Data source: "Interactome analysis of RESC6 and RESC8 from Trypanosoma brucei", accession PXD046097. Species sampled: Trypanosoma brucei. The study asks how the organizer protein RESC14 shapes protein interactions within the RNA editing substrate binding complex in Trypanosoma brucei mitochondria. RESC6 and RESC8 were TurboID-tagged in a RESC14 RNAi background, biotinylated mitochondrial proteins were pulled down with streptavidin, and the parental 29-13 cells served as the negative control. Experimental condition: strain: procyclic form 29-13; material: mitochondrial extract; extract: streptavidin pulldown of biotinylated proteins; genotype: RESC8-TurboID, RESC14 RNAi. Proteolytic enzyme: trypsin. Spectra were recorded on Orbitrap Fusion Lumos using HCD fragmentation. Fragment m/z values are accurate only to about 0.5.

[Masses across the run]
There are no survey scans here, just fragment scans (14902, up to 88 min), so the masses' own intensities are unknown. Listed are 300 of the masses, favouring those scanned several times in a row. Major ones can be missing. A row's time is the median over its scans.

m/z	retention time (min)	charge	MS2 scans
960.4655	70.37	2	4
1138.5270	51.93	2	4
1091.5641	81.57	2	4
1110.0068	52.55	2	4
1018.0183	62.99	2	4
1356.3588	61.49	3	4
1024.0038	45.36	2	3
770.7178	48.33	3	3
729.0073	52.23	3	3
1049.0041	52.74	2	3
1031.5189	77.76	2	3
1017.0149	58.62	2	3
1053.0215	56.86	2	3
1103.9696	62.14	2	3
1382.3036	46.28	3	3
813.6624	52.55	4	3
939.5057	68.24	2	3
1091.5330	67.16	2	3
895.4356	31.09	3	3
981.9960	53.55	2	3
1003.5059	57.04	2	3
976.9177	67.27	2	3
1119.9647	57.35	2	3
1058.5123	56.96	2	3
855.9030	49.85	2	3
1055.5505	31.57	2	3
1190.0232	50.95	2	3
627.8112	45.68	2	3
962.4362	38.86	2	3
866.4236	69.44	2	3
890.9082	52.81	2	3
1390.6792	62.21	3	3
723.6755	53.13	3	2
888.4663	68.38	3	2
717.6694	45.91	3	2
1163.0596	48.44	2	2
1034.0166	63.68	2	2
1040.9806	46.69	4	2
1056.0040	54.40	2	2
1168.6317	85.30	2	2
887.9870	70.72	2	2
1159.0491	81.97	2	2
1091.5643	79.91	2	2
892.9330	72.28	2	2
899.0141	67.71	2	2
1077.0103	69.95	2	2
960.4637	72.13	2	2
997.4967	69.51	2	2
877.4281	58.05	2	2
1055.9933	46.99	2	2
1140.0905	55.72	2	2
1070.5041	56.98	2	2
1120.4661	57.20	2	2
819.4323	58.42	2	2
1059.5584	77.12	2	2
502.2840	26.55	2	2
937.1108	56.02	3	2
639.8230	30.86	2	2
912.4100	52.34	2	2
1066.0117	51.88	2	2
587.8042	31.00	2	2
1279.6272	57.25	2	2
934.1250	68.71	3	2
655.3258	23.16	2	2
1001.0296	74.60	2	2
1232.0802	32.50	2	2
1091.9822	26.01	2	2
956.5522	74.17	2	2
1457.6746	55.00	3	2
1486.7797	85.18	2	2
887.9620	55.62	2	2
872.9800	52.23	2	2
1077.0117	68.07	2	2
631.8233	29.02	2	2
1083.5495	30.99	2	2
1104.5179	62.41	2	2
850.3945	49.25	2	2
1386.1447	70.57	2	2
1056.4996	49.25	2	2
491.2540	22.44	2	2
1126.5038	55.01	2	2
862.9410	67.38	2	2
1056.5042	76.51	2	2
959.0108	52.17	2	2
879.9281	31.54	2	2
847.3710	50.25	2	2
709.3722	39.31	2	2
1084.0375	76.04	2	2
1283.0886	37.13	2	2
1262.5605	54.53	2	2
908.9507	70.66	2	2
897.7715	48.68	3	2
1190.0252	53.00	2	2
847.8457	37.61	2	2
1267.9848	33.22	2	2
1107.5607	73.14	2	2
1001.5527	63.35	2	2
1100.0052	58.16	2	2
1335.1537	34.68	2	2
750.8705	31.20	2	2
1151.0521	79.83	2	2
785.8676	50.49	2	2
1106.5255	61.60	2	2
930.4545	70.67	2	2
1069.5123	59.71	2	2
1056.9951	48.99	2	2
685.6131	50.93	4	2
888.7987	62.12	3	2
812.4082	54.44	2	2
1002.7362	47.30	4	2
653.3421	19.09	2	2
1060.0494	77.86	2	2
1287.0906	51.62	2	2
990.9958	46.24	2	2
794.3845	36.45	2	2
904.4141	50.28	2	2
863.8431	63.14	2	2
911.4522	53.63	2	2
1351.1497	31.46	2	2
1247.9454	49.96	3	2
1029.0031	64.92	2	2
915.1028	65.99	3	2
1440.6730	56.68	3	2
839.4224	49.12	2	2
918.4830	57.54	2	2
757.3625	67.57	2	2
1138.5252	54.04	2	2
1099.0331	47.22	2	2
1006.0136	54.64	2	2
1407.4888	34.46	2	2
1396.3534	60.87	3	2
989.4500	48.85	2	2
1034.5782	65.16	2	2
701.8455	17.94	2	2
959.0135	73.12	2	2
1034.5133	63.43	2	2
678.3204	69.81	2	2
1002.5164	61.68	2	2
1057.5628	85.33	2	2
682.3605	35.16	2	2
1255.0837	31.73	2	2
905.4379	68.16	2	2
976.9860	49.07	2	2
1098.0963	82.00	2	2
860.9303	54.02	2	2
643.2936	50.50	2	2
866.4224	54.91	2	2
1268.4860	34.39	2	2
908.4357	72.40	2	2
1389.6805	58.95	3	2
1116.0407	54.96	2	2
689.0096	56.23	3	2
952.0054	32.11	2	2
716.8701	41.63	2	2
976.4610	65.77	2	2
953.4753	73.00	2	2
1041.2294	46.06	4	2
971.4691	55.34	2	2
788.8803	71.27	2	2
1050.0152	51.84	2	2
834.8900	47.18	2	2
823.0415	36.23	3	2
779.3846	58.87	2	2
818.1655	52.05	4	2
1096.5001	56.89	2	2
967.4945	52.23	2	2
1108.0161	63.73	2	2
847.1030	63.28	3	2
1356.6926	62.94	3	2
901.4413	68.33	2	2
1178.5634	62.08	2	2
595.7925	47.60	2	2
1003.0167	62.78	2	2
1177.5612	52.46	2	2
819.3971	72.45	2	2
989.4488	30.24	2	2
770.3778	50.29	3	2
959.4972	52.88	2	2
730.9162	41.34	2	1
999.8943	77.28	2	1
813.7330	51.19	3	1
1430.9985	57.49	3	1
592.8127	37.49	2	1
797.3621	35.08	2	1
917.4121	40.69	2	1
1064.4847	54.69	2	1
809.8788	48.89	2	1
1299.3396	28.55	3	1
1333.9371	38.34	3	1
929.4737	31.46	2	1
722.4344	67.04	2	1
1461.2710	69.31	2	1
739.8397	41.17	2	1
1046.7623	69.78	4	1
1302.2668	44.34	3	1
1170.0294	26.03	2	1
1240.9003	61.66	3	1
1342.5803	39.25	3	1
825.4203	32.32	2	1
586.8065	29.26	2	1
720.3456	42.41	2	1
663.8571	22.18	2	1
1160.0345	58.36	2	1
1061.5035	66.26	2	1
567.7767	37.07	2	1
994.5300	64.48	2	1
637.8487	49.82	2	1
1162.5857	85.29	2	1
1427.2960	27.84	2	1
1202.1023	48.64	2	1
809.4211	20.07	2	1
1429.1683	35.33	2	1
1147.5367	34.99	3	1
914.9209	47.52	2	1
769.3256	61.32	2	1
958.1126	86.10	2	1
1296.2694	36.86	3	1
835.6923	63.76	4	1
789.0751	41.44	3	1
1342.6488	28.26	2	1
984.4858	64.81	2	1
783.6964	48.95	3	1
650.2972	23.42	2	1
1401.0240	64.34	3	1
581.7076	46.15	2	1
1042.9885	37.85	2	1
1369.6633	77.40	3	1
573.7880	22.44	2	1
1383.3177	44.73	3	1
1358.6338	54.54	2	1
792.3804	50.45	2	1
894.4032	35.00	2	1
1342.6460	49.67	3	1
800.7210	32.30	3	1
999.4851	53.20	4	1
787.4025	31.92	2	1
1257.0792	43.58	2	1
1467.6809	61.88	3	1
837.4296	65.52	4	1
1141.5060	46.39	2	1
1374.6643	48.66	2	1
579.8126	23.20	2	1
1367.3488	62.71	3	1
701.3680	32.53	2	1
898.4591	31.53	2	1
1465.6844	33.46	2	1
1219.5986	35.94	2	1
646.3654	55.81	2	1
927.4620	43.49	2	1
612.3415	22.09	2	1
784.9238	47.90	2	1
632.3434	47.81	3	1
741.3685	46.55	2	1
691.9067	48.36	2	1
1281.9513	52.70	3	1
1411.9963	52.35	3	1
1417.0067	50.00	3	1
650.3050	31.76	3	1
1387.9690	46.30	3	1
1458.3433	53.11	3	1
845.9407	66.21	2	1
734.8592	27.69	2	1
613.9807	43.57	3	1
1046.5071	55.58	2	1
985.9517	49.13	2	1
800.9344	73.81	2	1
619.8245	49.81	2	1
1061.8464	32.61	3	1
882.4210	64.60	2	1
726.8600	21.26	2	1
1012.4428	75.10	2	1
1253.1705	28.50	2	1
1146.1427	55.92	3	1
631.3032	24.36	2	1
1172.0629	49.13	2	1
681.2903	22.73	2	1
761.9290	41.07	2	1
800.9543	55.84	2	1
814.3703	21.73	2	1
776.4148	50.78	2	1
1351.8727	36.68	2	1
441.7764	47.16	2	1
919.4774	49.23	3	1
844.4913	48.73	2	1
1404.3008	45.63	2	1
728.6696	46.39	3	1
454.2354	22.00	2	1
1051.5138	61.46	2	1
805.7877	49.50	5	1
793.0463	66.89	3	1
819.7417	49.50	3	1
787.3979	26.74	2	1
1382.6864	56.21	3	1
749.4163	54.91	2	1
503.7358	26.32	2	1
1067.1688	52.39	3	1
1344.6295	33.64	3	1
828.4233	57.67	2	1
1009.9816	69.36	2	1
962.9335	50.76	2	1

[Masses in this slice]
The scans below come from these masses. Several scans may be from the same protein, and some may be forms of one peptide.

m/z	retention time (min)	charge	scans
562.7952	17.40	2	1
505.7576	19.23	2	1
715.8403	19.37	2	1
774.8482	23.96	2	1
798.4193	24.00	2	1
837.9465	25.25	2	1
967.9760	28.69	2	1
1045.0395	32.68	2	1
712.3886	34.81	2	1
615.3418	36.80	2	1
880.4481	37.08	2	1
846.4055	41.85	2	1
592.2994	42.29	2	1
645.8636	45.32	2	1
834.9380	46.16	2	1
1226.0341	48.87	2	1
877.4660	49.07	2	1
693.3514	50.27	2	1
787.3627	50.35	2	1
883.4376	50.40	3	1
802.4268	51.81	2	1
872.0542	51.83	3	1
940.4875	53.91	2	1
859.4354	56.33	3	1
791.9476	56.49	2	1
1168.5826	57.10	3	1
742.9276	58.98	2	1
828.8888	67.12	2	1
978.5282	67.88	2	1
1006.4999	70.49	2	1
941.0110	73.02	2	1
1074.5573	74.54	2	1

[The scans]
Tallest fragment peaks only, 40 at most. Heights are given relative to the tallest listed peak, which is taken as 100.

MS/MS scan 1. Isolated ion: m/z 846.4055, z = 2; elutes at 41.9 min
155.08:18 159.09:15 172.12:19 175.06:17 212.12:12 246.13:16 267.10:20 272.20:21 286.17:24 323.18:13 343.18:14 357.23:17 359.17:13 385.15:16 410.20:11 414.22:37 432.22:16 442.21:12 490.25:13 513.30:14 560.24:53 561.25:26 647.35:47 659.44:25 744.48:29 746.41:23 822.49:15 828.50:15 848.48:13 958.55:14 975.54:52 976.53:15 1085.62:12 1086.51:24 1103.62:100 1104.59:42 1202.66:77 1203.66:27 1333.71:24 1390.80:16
Peak annotations:
175.06,y1
272.20,y2
432.22,y3
560.24,y4
647.35,y5
746.41,y6
975.54,y8
1103.62,y9
1202.66,y10
1333.71,y11
1390.80,y12
744.48,y13^2+
359.17,b4
490.25,b5
414.22,y3-H2O
958.55,y8-NH3
1085.62,y9-H2O
1086.51,y9-NH3
828.50,b8-NH3
561.25,y4 iso1
976.53,y8 iso1
1104.59,y9 iso1
1203.66,y10 iso1
Leading candidate: FGPGMVQQTVSQC[Carbamidomethyl]PR
Estimated probability: 0.99

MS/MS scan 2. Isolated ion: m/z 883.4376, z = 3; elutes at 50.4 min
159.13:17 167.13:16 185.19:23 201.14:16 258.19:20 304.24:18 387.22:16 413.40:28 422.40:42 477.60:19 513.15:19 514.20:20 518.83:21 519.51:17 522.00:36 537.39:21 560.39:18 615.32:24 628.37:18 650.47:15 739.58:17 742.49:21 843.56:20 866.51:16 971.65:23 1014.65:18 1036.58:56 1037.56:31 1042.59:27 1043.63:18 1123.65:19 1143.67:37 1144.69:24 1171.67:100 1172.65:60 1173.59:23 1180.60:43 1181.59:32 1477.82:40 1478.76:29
Peak annotations:
422.40,y3
537.39,y4
650.47,y5
1036.58,y8
518.83,y8^2+
1123.65,y9
1180.60,y10
1477.82,y13
739.58,y13^2+
304.24,b2
201.14,b3^2+
628.37,b5
742.49,b6
843.56,b7
971.65,b8
1042.59,b9
522.00,b9^2+
1171.67,b10
258.19,y2-NH3
1014.65,a9
1143.67,a10
1037.56,y8 iso1
1043.63,b9 iso1
1172.65,b10 iso1
1181.59,y10 iso1
1478.76,y13 iso1
Leading candidate: RFPLNNTQAEPSLGSPC[Carbamidomethyl]ELDFQK
Estimated probability: 0.99

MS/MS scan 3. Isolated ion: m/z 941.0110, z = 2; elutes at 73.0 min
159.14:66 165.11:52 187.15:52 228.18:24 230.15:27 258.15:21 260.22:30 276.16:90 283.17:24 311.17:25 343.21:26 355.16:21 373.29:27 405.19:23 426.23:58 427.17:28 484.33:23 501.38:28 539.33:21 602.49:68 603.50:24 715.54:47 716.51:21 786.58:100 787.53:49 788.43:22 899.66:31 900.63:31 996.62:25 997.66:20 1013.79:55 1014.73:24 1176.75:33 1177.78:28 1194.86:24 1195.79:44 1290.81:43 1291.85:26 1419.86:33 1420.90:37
Peak annotations:
260.22,y2
373.29,y3
501.38,y4
602.49,y5
715.54,y6
786.58,y7
899.66,y8
1013.79,y9
1176.75,y10
1290.81,y11
1419.86,y12
187.15,b2
484.33,y4-NH3
996.62,y9-NH3
159.14,a2
603.50,y5 iso1
716.51,y6 iso1
787.53,y7 iso1
997.66,y9-NH3 iso1
1014.73,y9 iso1
1177.78,y10 iso1
1291.85,y11 iso1
Leading candidate: SVFQENYNLALTQLLK
Estimated probability: 0.99

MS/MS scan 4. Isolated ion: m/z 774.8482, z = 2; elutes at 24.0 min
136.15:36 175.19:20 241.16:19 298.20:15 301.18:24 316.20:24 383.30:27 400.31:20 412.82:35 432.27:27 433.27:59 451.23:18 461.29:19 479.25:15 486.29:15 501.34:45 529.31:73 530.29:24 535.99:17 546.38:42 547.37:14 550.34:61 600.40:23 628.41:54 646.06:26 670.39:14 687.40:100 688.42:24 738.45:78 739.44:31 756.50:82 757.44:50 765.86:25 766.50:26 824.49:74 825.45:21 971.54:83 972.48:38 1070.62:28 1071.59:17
Peak annotations:
175.19,y1
550.34,y5
687.40,y6
824.49,y7
412.82,y7^2+
971.54,y8
486.29,y8^2+
1070.62,y9
535.99,y9^2+
646.06,y11^2+
316.20,b3
479.25,b4
670.39,y6-NH3
241.16,b2-H2O
298.20,b3-H2O
461.29,b4-H2O
451.23,a4
765.86,prec-H2O^2+
136.15,immonium Y
688.42,y6 iso1
825.45,y7 iso1
972.48,y8 iso1
1071.59,y9 iso1
Leading candidate: EEGYVFHHSNSSR
Estimated probability: 0.99

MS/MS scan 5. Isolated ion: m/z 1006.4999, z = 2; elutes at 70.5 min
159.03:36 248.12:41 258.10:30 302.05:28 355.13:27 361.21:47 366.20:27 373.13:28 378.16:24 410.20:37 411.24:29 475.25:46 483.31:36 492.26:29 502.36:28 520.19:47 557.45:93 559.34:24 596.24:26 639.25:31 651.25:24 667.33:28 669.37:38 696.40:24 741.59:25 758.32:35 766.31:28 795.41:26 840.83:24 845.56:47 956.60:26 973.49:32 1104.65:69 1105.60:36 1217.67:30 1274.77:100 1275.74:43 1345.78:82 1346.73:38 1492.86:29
Peak annotations:
248.12,y2
361.21,y3
557.45,y5
758.32,y7
845.56,y8
973.49,y9
1104.65,y10
1217.67,y11
1274.77,y12
1345.78,y13
1492.86,y14
258.10,b3
373.13,b4
520.19,b5
667.33,b6
795.41,b8
956.60,y9-NH3
355.13,b4-H2O
502.36,b5-H2O
492.26,a5
639.25,a6
1105.60,y10 iso1
1275.74,y12 iso1
1346.73,y13 iso1
Leading candidate: AADDFFAGLMQSSNPVITK
Estimated probability: 0.99

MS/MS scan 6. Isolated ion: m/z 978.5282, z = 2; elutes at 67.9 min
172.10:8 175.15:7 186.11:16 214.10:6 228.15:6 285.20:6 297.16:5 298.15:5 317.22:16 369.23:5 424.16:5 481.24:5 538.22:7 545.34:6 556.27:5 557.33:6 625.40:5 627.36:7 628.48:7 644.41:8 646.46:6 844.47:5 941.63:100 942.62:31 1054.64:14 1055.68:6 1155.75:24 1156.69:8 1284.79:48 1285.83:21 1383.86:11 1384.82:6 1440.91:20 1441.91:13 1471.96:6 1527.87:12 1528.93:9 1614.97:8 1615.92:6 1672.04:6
Peak annotations:
175.15,y1
317.22,y3
644.41,y6
844.47,y8
941.63,y9
1054.64,y10
1155.75,y11
1284.79,y12
1383.86,y13
1440.91,y14
1527.87,y15
1614.97,y16
1672.04,y17
172.10,b2
285.20,b3
228.15,y2-H2O
627.36,y6-NH3
556.27,b7-NH3
942.62,y9 iso1
1055.68,y10 iso1
1156.69,y11 iso1
1285.83,y12 iso1
1384.82,y13 iso1
1441.91,y14 iso1
1528.93,y15 iso1
1615.92,y16 iso1
Leading candidate: GNLGSSGVETIPSIVLDAAR
Estimated probability: 0.99

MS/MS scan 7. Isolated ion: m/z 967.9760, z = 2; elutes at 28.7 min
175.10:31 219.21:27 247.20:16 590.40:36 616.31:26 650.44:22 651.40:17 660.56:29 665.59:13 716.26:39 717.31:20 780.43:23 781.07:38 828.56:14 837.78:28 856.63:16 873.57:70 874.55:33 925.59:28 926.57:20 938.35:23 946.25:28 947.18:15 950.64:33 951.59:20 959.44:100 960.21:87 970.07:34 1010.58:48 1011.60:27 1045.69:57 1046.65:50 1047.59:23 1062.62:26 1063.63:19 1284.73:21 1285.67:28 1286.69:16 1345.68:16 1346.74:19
Peak annotations:
175.10,y1
590.40,y5
873.57,y8
1010.58,y9
665.59,y11^2+
716.26,y12^2+
780.43,y13^2+
247.20,b2
925.59,b7
1062.62,b8
1345.68,b11
837.78,b14^2+
219.21,a2
959.44,prec-H2O^2+
874.55,y8 iso1
926.57,b7 iso1
1011.60,y9 iso1
1063.63,b8 iso1
Leading candidate: FVEETYRHPGESLQSR
Estimated probability: 0.99

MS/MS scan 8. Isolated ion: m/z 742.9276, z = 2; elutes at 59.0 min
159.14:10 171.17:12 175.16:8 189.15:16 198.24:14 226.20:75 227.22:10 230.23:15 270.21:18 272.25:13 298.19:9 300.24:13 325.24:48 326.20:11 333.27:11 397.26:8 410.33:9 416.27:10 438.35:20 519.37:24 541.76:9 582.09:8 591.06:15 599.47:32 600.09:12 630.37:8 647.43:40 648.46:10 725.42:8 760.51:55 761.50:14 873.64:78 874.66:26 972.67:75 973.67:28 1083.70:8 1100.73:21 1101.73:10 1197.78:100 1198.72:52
Peak annotations:
175.16,y1
333.27,y3
519.37,y5
647.43,y6
760.51,y7
873.64,y8
972.67,y9
1100.73,y10
1197.78,y11
599.47,y11^2+
189.15,b2
725.42,b7
630.37,y6-NH3
1083.70,y10-NH3
171.17,b2-H2O
270.21,b3-H2O
648.46,y6 iso1
761.50,y7 iso1
874.66,y8 iso1
973.67,y9 iso1
1101.73,y10 iso1
1198.72,y11 iso1
Leading candidate: TSVPQVLLQSVASR
Estimated probability: 0.99

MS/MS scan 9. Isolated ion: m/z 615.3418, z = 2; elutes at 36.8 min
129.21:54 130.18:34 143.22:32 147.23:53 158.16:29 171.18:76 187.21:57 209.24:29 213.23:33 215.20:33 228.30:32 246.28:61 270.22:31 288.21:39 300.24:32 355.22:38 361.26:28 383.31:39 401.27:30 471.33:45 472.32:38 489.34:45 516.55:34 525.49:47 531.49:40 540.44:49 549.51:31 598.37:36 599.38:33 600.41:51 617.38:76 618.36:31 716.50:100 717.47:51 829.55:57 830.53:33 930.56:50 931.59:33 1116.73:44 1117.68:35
Peak annotations:
147.23,y1
246.28,y2
361.26,y3
489.34,y4
617.38,y5
716.50,y6
829.55,y7
930.56,y8
1116.73,y10
171.18,b2
300.24,b3
401.27,b4
129.21,y1-H2O
228.30,y2-H2O
383.31,b4-H2O
143.22,a2
618.36,y5 iso1
717.47,y6 iso1
830.53,y7 iso1
931.59,y8 iso1
1117.68,y10 iso1
Leading candidate: LGETLVQQDVK
Estimated probability: 0.99

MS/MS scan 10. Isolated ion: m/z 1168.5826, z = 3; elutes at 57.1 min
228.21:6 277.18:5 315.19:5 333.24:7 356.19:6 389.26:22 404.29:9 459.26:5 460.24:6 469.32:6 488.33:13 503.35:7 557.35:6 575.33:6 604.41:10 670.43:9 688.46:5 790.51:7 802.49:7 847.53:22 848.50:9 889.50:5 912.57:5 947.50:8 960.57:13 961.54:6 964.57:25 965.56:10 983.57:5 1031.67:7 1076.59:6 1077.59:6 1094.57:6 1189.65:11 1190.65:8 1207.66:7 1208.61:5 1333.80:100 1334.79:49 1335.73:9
Peak annotations: none
Leading candidate: unidentified

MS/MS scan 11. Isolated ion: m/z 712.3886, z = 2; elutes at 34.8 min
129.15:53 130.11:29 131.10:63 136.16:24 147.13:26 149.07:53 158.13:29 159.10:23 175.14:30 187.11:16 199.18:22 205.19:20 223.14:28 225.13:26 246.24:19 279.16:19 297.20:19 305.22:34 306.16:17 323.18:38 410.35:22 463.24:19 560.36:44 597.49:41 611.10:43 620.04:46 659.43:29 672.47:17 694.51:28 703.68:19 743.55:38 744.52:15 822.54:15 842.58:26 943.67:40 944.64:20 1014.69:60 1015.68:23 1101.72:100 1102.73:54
Peak annotations: none
Leading candidate: no reliable match

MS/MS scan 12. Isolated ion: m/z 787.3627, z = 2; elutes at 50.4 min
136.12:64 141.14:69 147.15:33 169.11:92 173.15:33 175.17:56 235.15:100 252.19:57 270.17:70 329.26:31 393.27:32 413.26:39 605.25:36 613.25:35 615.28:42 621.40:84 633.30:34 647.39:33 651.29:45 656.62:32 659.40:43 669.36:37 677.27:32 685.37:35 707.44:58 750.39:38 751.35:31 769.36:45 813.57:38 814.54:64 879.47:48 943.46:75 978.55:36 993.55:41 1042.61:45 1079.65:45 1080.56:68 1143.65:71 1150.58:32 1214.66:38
Peak annotations:
147.15,y1
393.27,y3
685.37,y5
814.54,y6
943.46,y7
1042.61,y8
1143.65,y9
1214.66,y10
656.62,y11^2+
413.26,b4-H2O
235.15,a2
136.12,immonium Y
Leading candidate: DFPATVEEYEM[Oxidation]VK
Estimated probability: 0.99

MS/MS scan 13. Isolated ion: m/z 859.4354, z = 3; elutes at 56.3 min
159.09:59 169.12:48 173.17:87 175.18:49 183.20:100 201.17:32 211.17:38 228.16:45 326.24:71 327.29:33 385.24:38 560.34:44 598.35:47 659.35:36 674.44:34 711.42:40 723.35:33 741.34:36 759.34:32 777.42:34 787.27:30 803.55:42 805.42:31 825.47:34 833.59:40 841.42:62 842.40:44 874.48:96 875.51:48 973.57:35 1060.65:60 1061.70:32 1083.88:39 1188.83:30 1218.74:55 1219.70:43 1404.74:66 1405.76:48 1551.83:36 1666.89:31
Peak annotations:
175.18,y1
674.44,y5
803.55,y6
874.48,y7
973.57,y8
1060.65,y9
1218.74,y11
1404.74,y13
1551.83,y14
833.59,y15^2+
1083.88,y21^2+
1188.83,y23^2+
201.17,b2
759.34,b16^2+
183.20,b2-H2O
173.17,a2
875.51,y7 iso1
1061.70,y9 iso1
1219.70,y11 iso1
1405.76,y13 iso1
Leading candidate: SLPIDGSGAINFGEGTSVAEEELKR
Estimated probability: 0.99

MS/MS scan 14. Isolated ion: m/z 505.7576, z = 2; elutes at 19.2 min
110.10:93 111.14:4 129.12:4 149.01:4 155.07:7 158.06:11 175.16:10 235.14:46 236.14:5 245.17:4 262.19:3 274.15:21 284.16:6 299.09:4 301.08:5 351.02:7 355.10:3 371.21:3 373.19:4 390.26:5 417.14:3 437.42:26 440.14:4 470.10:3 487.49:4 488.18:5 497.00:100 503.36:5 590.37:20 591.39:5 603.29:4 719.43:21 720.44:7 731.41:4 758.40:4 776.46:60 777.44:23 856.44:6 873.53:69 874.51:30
Against scan 7, the neutral mass is about 924.44 Da lighter. The peaks in common include that scan's y1, y5 and y8.
Peak annotations:
175.16,y1
262.19,y2
390.26,y3
503.36,y4
590.37,y5
719.43,y6
776.46,y7
873.53,y8
437.42,y8^2+
235.14,b2
158.06,y1-NH3
245.17,y2-NH3
373.19,y3-NH3
758.40,y7-H2O
856.44,y8-NH3
274.15,b3-H2O
603.29,b6-H2O
731.41,b7-H2O
497.00,prec-H2O^2+
591.39,y5 iso1
720.44,y6 iso1
777.44,y7 iso1
874.51,y8 iso1
Leading candidate: HPGESLQSR
Estimated probability: 0.99

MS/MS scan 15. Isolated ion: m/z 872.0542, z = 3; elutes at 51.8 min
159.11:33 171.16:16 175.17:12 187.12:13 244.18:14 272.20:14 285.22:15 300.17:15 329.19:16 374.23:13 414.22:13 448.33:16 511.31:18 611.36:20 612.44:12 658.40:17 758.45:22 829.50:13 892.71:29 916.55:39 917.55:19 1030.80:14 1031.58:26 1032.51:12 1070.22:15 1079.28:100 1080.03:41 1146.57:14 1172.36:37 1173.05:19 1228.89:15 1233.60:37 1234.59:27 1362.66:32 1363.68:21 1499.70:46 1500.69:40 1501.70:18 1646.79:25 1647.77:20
Peak annotations:
175.17,y1
448.33,y3
611.36,y4
758.45,y5
829.50,y6
916.55,y7
1031.58,y8
1146.57,y9
1233.60,y10
1362.66,y11
1499.70,y12
1646.79,y13
892.71,y14^2+
1030.80,y16^2+
1079.28,y17^2+
1172.36,y19^2+
1228.89,y20^2+
159.11,b2
272.20,b3
329.19,b4
1070.22,y17-H2O^2+
244.18,a3
917.55,y7 iso1
1032.51,y8 iso1
1234.59,y10 iso1
1363.68,y11 iso1
1500.69,y12 iso1
1647.77,y13 iso1
Leading candidate: SALGEPFEHFHESDDSAFYIC[Carbamidomethyl]R
Estimated probability: 0.99

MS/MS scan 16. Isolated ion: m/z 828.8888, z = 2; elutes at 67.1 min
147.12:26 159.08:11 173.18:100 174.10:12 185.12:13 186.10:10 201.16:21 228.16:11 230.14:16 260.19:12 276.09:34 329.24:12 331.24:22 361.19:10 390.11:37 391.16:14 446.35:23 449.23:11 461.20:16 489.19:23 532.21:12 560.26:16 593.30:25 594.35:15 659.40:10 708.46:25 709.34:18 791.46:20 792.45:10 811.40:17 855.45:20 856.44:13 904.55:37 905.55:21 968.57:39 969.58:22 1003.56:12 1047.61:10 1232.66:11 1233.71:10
Peak annotations:
147.12,y1
260.19,y2
331.24,y3
446.35,y4
593.30,y5
708.46,y6
855.45,y7
968.57,y8
201.16,b2
361.19,b3
173.18,a2
856.44,y7 iso1
969.58,y8 iso1
Leading candidate: SIC[Carbamidomethyl]DNVLM[Oxidation]DFDALK
Estimated probability: 0.99

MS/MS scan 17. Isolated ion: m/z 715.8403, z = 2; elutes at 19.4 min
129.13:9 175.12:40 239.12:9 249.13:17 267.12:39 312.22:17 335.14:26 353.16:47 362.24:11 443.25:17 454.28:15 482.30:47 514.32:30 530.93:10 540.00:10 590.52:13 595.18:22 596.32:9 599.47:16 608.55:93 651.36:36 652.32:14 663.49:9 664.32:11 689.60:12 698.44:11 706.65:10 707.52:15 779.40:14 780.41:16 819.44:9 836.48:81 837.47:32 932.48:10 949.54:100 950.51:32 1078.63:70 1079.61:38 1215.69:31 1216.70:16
Peak annotations:
175.12,y1
312.22,y2
443.25,y3
514.32,y4
651.36,y5
779.40,y6
836.48,y7
949.54,y8
1078.63,y9
540.00,y9^2+
1215.69,y10
608.55,y10^2+
353.16,b3
482.30,b4
780.41,b7
819.44,y7-NH3
932.48,y8-NH3
530.93,y9-H2O^2+
599.47,y10-H2O^2+
663.49,y11-H2O^2+
335.14,b3-H2O
454.28,a4
706.65,prec-H2O^2+
837.47,y7 iso1
950.51,y8 iso1
1079.61,y9 iso1
1216.70,y10 iso1
Leading candidate: SQHELGQHAMHR
Estimated probability: 0.99

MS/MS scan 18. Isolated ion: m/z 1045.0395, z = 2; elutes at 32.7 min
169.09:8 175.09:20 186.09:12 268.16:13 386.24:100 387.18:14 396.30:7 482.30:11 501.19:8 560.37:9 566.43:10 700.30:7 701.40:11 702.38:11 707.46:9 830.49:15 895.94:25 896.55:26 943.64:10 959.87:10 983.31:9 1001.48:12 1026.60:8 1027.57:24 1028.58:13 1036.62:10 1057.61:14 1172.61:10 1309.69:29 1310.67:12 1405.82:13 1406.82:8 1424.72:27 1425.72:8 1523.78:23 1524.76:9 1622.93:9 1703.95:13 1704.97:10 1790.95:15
Peak annotations:
175.09,y1
386.24,y3
501.19,y4
830.49,y7
943.64,y8
1057.61,y9
1172.61,y10
1309.69,y11
1424.72,y12
1523.78,y13
1622.93,y14
1790.95,y16
895.94,y16^2+
396.30,b4
566.43,b6
1703.95,b16
387.18,y3 iso1
1310.67,y11 iso1
1425.72,y12 iso1
1524.76,y13 iso1
1704.97,b16 iso1
Leading candidate: LGKPAVVDHDNITVEDPNR
Estimated probability: 0.99

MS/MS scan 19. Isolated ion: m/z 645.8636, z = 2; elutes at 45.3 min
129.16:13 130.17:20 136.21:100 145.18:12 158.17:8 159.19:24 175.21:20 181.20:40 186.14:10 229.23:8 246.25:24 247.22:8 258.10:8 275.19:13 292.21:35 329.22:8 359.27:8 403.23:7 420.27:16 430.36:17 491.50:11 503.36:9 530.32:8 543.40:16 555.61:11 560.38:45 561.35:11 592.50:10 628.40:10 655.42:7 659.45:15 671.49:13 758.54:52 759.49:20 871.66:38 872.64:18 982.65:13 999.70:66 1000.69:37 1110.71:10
Peak annotations:
175.21,y1
246.25,y2
359.27,y3
430.36,y4
543.40,y5
671.49,y6
758.54,y7
871.66,y8
999.70,y9
292.21,b2
420.27,b3
158.17,y1-NH3
229.23,y2-NH3
982.65,y9-NH3
491.50,y9-H2O^2+
1110.71,y10-NH3
555.61,y10-H2O^2+
275.19,b2-NH3
403.23,b3-NH3
759.49,y7 iso1
872.64,y8 iso1
1000.69,y9 iso1
Leading candidate: YQQLSQIALAR
Estimated probability: 0.99

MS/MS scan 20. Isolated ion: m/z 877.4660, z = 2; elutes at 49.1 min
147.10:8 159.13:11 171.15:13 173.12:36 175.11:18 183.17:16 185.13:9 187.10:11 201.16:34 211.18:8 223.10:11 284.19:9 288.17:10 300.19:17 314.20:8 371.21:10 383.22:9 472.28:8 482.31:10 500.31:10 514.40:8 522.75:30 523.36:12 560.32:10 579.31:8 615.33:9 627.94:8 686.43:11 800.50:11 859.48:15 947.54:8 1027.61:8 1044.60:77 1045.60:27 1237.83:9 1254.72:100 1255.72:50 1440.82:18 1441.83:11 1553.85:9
Peak annotations:
175.11,y1
514.40,y4
615.33,y5
686.43,y6
800.50,y7
947.54,y8
1044.60,y9
522.75,y9^2+
1254.72,y11
627.94,y11^2+
1440.82,y13
1553.85,y14
201.16,b2
314.20,b3
371.21,b4
500.31,b5
1027.61,y9-NH3
183.17,b2-H2O
482.31,b5-H2O
173.12,a2
472.28,a5
579.31,b6-H2O or y10^2+
1045.60,y9 iso1
1255.72,y11 iso1
1441.83,y13 iso1
Leading candidate: TVLGEPLPFNATTTHR
Estimated probability: 0.99

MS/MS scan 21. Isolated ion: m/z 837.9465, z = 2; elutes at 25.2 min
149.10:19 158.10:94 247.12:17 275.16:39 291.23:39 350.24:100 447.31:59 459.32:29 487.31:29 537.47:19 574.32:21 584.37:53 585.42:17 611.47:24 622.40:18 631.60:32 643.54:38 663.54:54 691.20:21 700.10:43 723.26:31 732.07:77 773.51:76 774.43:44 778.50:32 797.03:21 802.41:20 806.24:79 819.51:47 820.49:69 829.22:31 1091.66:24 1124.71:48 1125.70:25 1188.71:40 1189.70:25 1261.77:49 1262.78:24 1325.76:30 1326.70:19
Peak annotations:
291.23,y3
447.31,y5
584.37,y6
1188.71,y12
1325.76,y13
663.54,y13^2+
732.07,y14^2+
350.24,b3
487.31,b4
574.32,b5
820.49,b7
1091.66,b10
643.54,b12^2+
802.41,b7-H2O
537.47,b10-H2O^2+
459.32,a4
829.22,prec-H2O^2+
585.42,y6 iso1
1189.70,y12 iso1
1326.70,y13 iso1
Leading candidate: IVHHSVM[Oxidation]SALHGVSGK
Estimated probability: 0.99

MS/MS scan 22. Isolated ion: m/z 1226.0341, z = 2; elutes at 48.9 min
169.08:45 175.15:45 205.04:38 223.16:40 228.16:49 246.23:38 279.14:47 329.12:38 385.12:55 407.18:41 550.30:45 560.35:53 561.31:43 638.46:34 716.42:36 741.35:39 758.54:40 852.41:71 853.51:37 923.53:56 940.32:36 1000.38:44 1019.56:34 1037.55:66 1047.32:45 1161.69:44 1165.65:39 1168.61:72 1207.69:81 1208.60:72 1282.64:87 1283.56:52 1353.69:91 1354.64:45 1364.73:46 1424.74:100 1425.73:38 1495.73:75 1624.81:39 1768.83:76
Peak annotations:
175.15,y1
550.30,y6
852.41,y10
923.53,y11
1037.55,y12
1168.61,y13
1282.64,y14
1353.69,y15
1424.74,y16
1495.73,y17
1624.81,y18
1768.83,y20
853.51,y10 iso1
1354.64,y15 iso1
1425.73,y16 iso1
Leading candidate: IYDQYGSEAAANMNAGGGMGGFGGR
Estimated probability: 0.99

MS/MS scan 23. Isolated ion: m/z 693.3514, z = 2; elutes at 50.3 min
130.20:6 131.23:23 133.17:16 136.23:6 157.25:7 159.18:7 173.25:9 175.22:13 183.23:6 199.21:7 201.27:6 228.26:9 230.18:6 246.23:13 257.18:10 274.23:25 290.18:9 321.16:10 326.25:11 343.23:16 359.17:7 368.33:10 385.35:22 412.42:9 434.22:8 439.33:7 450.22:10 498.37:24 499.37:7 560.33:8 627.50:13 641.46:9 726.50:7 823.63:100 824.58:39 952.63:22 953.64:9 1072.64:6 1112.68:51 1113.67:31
Peak annotations:
175.22,y1
385.35,y3
498.37,y4
627.50,y5
726.50,y6
823.63,y7
412.42,y7^2+
952.63,y8
1112.68,y9
274.23,b2
434.22,b3
157.25,y1-H2O
368.33,y3-NH3
257.18,b2-NH3
246.23,a2
499.37,y4 iso1
824.58,y7 iso1
953.64,y8 iso1
1113.67,y9 iso1
Leading candidate: LC[Carbamidomethyl]C[Carbamidomethyl]EPVELPIR
Estimated probability: 0.99

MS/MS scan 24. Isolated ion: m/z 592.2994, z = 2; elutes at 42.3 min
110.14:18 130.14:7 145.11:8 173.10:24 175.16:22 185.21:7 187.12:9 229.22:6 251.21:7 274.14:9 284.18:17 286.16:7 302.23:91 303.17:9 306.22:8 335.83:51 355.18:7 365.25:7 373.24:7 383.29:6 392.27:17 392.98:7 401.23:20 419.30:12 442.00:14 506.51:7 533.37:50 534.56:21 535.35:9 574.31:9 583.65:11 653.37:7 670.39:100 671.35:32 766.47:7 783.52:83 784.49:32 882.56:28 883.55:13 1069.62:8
Peak annotations:
175.16,y1
306.22,y2
419.30,y3
533.37,y4
670.39,y5
335.83,y5^2+
783.52,y6
392.27,y6^2+
882.56,y7
442.00,y7^2+
506.51,y8^2+
173.10,b2
302.23,b3
401.23,b4
653.37,y5-NH3
766.47,y6-NH3
284.18,b3-H2O
145.11,a2
274.14,a3
373.24,a4
583.65,prec-H2O^2+
110.14,immonium H
534.56,y4 iso1
671.35,y5 iso1
784.49,y6 iso1
883.55,y7 iso1
Leading candidate: DGEVLHNLMR
Estimated probability: 0.99

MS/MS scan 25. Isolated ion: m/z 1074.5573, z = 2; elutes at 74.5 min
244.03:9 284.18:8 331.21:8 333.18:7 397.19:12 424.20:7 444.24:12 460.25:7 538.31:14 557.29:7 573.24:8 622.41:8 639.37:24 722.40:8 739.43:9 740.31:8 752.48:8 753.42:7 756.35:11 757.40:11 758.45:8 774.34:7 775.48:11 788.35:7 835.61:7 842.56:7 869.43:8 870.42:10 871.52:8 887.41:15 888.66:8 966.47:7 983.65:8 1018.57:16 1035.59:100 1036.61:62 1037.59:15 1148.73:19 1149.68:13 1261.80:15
Peak annotations:
424.20,y3
538.31,y4
639.37,y5
752.48,y6
1035.59,y8
1148.73,y9
1261.80,y10
788.35,y13^2+
444.24,b4
573.24,b5
774.34,b7
887.41,b8
756.35,b7-H2O
757.40,b7-NH3
869.43,b8-H2O
870.42,b8-NH3
983.65,b9-NH3
1036.61,y8 iso1
1149.68,y9 iso1
Leading candidate: LSNEQ[Deamidated]SNLLIPWLTNYNK
Estimated probability: 0.60
Runners-up: LSN[Deamidated]EQSNLLIPWLTNYNK (prob. 0.30); LSNEQSN[Deamidated]LLIPWLTNYNK (prob. 0.10)
Same sequence; the site is what is uncertain.

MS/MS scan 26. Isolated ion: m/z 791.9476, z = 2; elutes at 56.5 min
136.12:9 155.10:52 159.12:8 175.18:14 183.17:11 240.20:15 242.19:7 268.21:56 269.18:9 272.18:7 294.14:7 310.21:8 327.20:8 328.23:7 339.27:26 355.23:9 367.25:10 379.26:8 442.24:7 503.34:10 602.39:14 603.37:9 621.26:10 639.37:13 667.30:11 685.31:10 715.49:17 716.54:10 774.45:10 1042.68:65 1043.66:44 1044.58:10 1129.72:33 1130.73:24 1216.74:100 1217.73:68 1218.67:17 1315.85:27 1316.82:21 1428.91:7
Peak annotations:
175.18,y1
602.39,y5
715.49,y6
1042.68,y9
1129.72,y10
1216.74,y11
1315.85,y12
1428.91,y13
155.10,b2
268.21,b3
367.25,b4
240.20,a3
339.27,a4
716.54,y6 iso1
1043.66,y9 iso1
1130.73,y10 iso1
1217.73,y11 iso1
1316.82,y12 iso1
Leading candidate: GPLVSSPTELSLNLR
Estimated probability: 0.99

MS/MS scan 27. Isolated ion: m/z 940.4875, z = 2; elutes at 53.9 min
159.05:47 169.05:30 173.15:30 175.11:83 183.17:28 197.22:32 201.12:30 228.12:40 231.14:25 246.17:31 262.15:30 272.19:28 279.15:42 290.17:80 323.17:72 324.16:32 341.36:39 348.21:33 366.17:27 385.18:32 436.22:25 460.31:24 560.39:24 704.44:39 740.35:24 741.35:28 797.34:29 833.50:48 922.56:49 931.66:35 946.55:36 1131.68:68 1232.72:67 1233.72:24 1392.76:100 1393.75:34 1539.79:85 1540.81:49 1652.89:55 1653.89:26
Peak annotations:
175.11,y1
290.17,y2
704.44,y6
833.50,y7
946.55,y8
1131.68,y10
1232.72,y11
1392.76,y12
1539.79,y13
1652.89,y14
228.12,b2
341.36,b3
272.19,y2-H2O
460.31,a4
931.66,prec-H2O^2+
1233.72,y11 iso1
1393.75,y12 iso1
1540.81,y13 iso1
1653.89,y14 iso1
Leading candidate: KVLFC[Carbamidomethyl]TGQIESIVDDR
Estimated probability: 0.99

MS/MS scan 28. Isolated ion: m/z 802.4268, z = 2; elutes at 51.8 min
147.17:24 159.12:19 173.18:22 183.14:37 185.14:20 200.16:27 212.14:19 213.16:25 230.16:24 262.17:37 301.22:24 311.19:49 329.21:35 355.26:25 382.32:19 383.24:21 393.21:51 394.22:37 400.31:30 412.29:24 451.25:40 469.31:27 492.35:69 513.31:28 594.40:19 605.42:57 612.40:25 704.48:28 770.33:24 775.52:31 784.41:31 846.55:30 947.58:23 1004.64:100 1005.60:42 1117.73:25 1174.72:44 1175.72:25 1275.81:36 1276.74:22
Peak annotations:
147.17,y1
262.17,y2
393.21,y3
492.35,y4
605.42,y5
704.48,y6
775.52,y7
846.55,y8
947.58,y9
1004.64,y10
1117.73,y11
1174.72,y12
1275.81,y13
329.21,b3
183.14,b2-H2O
311.19,b3-H2O
412.29,b4-H2O
469.31,b5-H2O
173.18,a2
301.22,a3
1005.60,y10 iso1
1175.72,y12 iso1
1276.74,y13 iso1
Leading candidate: EAQTGLGTAAVIVMDK
Estimated probability: 0.99

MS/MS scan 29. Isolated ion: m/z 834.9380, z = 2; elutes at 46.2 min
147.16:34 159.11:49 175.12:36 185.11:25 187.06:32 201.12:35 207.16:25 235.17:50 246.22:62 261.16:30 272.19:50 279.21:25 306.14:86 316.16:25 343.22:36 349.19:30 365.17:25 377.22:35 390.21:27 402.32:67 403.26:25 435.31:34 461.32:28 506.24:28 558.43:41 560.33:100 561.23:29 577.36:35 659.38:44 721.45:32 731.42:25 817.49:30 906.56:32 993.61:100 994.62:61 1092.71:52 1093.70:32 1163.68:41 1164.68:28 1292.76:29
Peak annotations:
147.16,y1
246.22,y2
402.32,y4
558.43,y6
721.45,y7
906.56,y9
993.61,y10
1092.71,y11
1163.68,y12
1292.76,y13
306.14,b3
377.22,b4
506.24,b5
577.36,b6
349.19,a4
403.26,y4 iso1
994.62,y10 iso1
1093.70,y11 iso1
1164.68,y12 iso1
Leading candidate: AAYAEAVSANYGVGVVK
Estimated probability: 0.99

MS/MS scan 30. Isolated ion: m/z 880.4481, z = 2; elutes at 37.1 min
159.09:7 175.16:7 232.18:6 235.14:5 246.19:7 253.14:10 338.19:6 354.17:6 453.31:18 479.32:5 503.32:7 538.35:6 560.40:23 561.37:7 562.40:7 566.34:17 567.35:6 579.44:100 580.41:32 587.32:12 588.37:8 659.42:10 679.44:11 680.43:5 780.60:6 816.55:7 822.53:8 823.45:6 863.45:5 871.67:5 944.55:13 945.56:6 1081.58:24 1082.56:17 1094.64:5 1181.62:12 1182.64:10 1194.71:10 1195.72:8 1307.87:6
Peak annotations:
175.16,y1
232.18,y2
579.44,y5
944.55,y8
1081.58,y9
1194.71,y10
1307.87,y11
780.60,y13^2+
338.19,b3
453.31,b4
566.34,b5
679.44,b6
816.55,b7
1181.62,b10
538.35,a5
871.67,prec-H2O^2+
567.35,b5 iso1
580.41,y5 iso1
680.43,b6 iso1
945.56,y8 iso1
1082.56,y9 iso1
1182.64,b10 iso1
1195.72,y10 iso1
Leading candidate: VTHDLLHSYDPHIGR
Estimated probability: 0.99

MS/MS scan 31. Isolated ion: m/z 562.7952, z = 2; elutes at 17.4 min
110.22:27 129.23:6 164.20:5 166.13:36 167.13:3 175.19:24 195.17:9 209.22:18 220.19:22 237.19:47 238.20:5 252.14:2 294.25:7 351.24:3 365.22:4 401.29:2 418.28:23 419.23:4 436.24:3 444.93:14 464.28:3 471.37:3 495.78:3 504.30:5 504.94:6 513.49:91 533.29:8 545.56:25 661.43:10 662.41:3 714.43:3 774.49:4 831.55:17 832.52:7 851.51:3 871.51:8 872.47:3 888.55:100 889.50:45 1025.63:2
Peak annotations:
175.19,y1
418.28,y3
533.29,y4
661.43,y5
774.49,y6
831.55,y7
888.55,y8
444.93,y8^2+
1025.63,y9
513.49,y9^2+
237.19,b2
294.25,b3
351.24,b4
464.28,b5
401.29,y3-NH3
871.51,y8-NH3
504.30,y9-H2O^2+
220.19,b2-NH3
209.22,a2
110.22,immonium H
419.23,y3 iso1
662.41,y5 iso1
832.52,y7 iso1
872.47,y8-NH3 iso1
889.50,y8 iso1
Leading candidate: VHGGLKDQDR
Estimated probability: 0.99

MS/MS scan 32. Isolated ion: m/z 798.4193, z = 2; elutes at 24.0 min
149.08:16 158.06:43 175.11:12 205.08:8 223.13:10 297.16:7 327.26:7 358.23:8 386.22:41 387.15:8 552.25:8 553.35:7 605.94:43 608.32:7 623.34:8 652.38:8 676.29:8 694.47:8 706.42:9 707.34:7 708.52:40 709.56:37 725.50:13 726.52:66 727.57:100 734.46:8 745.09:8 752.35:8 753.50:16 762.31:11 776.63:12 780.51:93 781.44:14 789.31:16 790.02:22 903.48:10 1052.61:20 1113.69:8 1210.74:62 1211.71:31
Peak annotations:
175.11,y1
903.48,y10
1113.69,y12
1210.74,y13
605.94,y13^2+
386.22,b4
780.51,b8
1052.61,b11
676.29,b7-NH3
358.23,a4
552.25,a6
789.31,prec-H2O^2+
387.15,b4 iso1
781.44,b8 iso1
1211.71,y13 iso1
Leading candidate: ATGRPPISASNPSGGAR
Estimated probability: 0.99

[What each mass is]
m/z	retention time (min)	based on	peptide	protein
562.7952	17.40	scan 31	VHGGLKDQDR	Tb05.29K2.470
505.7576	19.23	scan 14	HPGESLQSR	Uncharacterized protein (Q38ET1)
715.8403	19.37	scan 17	SQHELGQHAMHR	Tb05.28F8.230
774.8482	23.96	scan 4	EEGYVFHHSNSSR	Uncharacterized protein (Q38ET1)
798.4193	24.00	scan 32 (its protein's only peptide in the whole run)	ATGRPPISASNPSGGAR	Uncharacterized protein (Q383Q9) (rests on one peptide)
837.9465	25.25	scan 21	IVHHSVM[Oxidation]SALHGVSGK	Uncharacterized protein (Q38ET1)
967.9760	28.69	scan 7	FVEETYRHPGESLQSR	Uncharacterized protein (Q38ET1)
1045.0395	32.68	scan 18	LGKPAVVDHDNITVEDPNR	Uncharacterized protein (Q38ET1)
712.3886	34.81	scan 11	unassigned	-
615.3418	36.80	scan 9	LGETLVQQDVK	Uncharacterized protein (Q38FL2)
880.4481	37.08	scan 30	VTHDLLHSYDPHIGR	Uncharacterized protein (Q38ET1)
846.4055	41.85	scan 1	FGPGMVQQTVSQC[Carbamidomethyl]PR	Chaperone protein DNAJ, putative (Q38DE1)
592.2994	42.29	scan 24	DGEVLHNLMR	Uncharacterized protein (Q38ET1)
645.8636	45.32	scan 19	YQQLSQIALAR	Uncharacterized protein (Q38E61)
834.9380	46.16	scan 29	AAYAEAVSANYGVGVVK	pfk
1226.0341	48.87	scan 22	IYDQYGSEAAANMNAGGGMGGFGGR	Chaperone protein DNAJ, putative (Q38DE1)
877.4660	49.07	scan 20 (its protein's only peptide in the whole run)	TVLGEPLPFNATTTHR	Tb08.11J15.480 (rests on one peptide)
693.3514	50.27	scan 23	LC[Carbamidomethyl]C[Carbamidomethyl]EPVELPIR	Uncharacterized protein (Q38F97)
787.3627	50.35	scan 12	DFPATVEEYEM[Oxidation]VK	Large ribosomal subunit protein uL15/eL18 domain-containing protein (Q57U68)
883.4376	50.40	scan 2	RFPLNNTQAEPSLGSPC[Carbamidomethyl]ELDFQK	Uncharacterized protein (Q38F97)
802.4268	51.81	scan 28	EAQTGLGTAAVIVMDK	Tb05.29K2.470
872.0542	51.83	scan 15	SALGEPFEHFHESDDSAFYIC[Carbamidomethyl]R	NAD-specific glutamate dehydrogenase (Q38EX6)
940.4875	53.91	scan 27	KVLFC[Carbamidomethyl]TGQIESIVDDR	2-oxoglutarate dehydrogenase subunit, putative (Q387A7)
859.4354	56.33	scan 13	SLPIDGSGAINFGEGTSVAEEELKR	Tb07.27E10.650
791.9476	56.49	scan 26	GPLVSSPTELSLNLR	Tb03.1J15.780
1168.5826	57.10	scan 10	unassigned	-
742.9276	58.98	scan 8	TSVPQVLLQSVASR	Uncharacterized protein (Q38E61)
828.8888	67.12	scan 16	SIC[Carbamidomethyl]DNVLM[Oxidation]DFDALK	Tb05.29K2.470
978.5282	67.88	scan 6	GNLGSSGVETIPSIVLDAAR	Tb03.1J15.780
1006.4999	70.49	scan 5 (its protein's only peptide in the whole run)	AADDFFAGLMQSSNPVITK	Uncharacterized protein (Q38DW6) (rests on one peptide)
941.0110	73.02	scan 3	SVFQENYNLALTQLLK	NAD-specific glutamate dehydrogenase (Q38EX6)
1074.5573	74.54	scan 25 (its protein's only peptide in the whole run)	LSNEQ[Deamidated]SNLLIPWLTNYNK (site uncertain)	Tb06.26G9.580 (rests on one peptide)

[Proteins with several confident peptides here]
- Scans 1 and 22: 2 peptides of Chaperone protein DNAJ, putative (Tb09.211.3680, Q38DE1). These scans cover residues 95-119 and 209-223 of its 451 residues.
- Scans 2 and 23: 2 peptides of Uncharacterized protein (Tb09.160.3050, Q38F97). These scans cover residues 45-67 and 144-154 of its 431 residues.
- Scans 3 and 15: 2 peptides of NAD-specific glutamate dehydrogenase (Tb09.160.4310, Q38EX6). These scans cover residues 88-109 and 492-507 of its 992 residues.
- Scans 4, 7, 14, 18, 21, 24 and 30: 7 peptides of Uncharacterized protein (Tb09.160.4750, Q38ET1). These scans cover residues 117-150, 267-276, 536-564 and 610-625 of its 666 residues.
- Scans 6 and 26: 2 peptides of Uncharacterized protein (Tb03.1J15.780, Q57XV1). These scans cover residues 210-244 of its 831 residues.
- Scans 8 and 19: 2 peptides of Uncharacterized protein (Tb09.211.0950, Q38E61). These scans cover residues 430-440 and 646-659 of its 966 residues.
- Scans 16, 28 and 31: 3 peptides of NADH dehydrogenase [ubiquinone] flavoprotein 1, mitochondrial (Tb05.29K2.470, Q57VW8). These scans cover residues 31-40 and 331-360 of its 496 residues.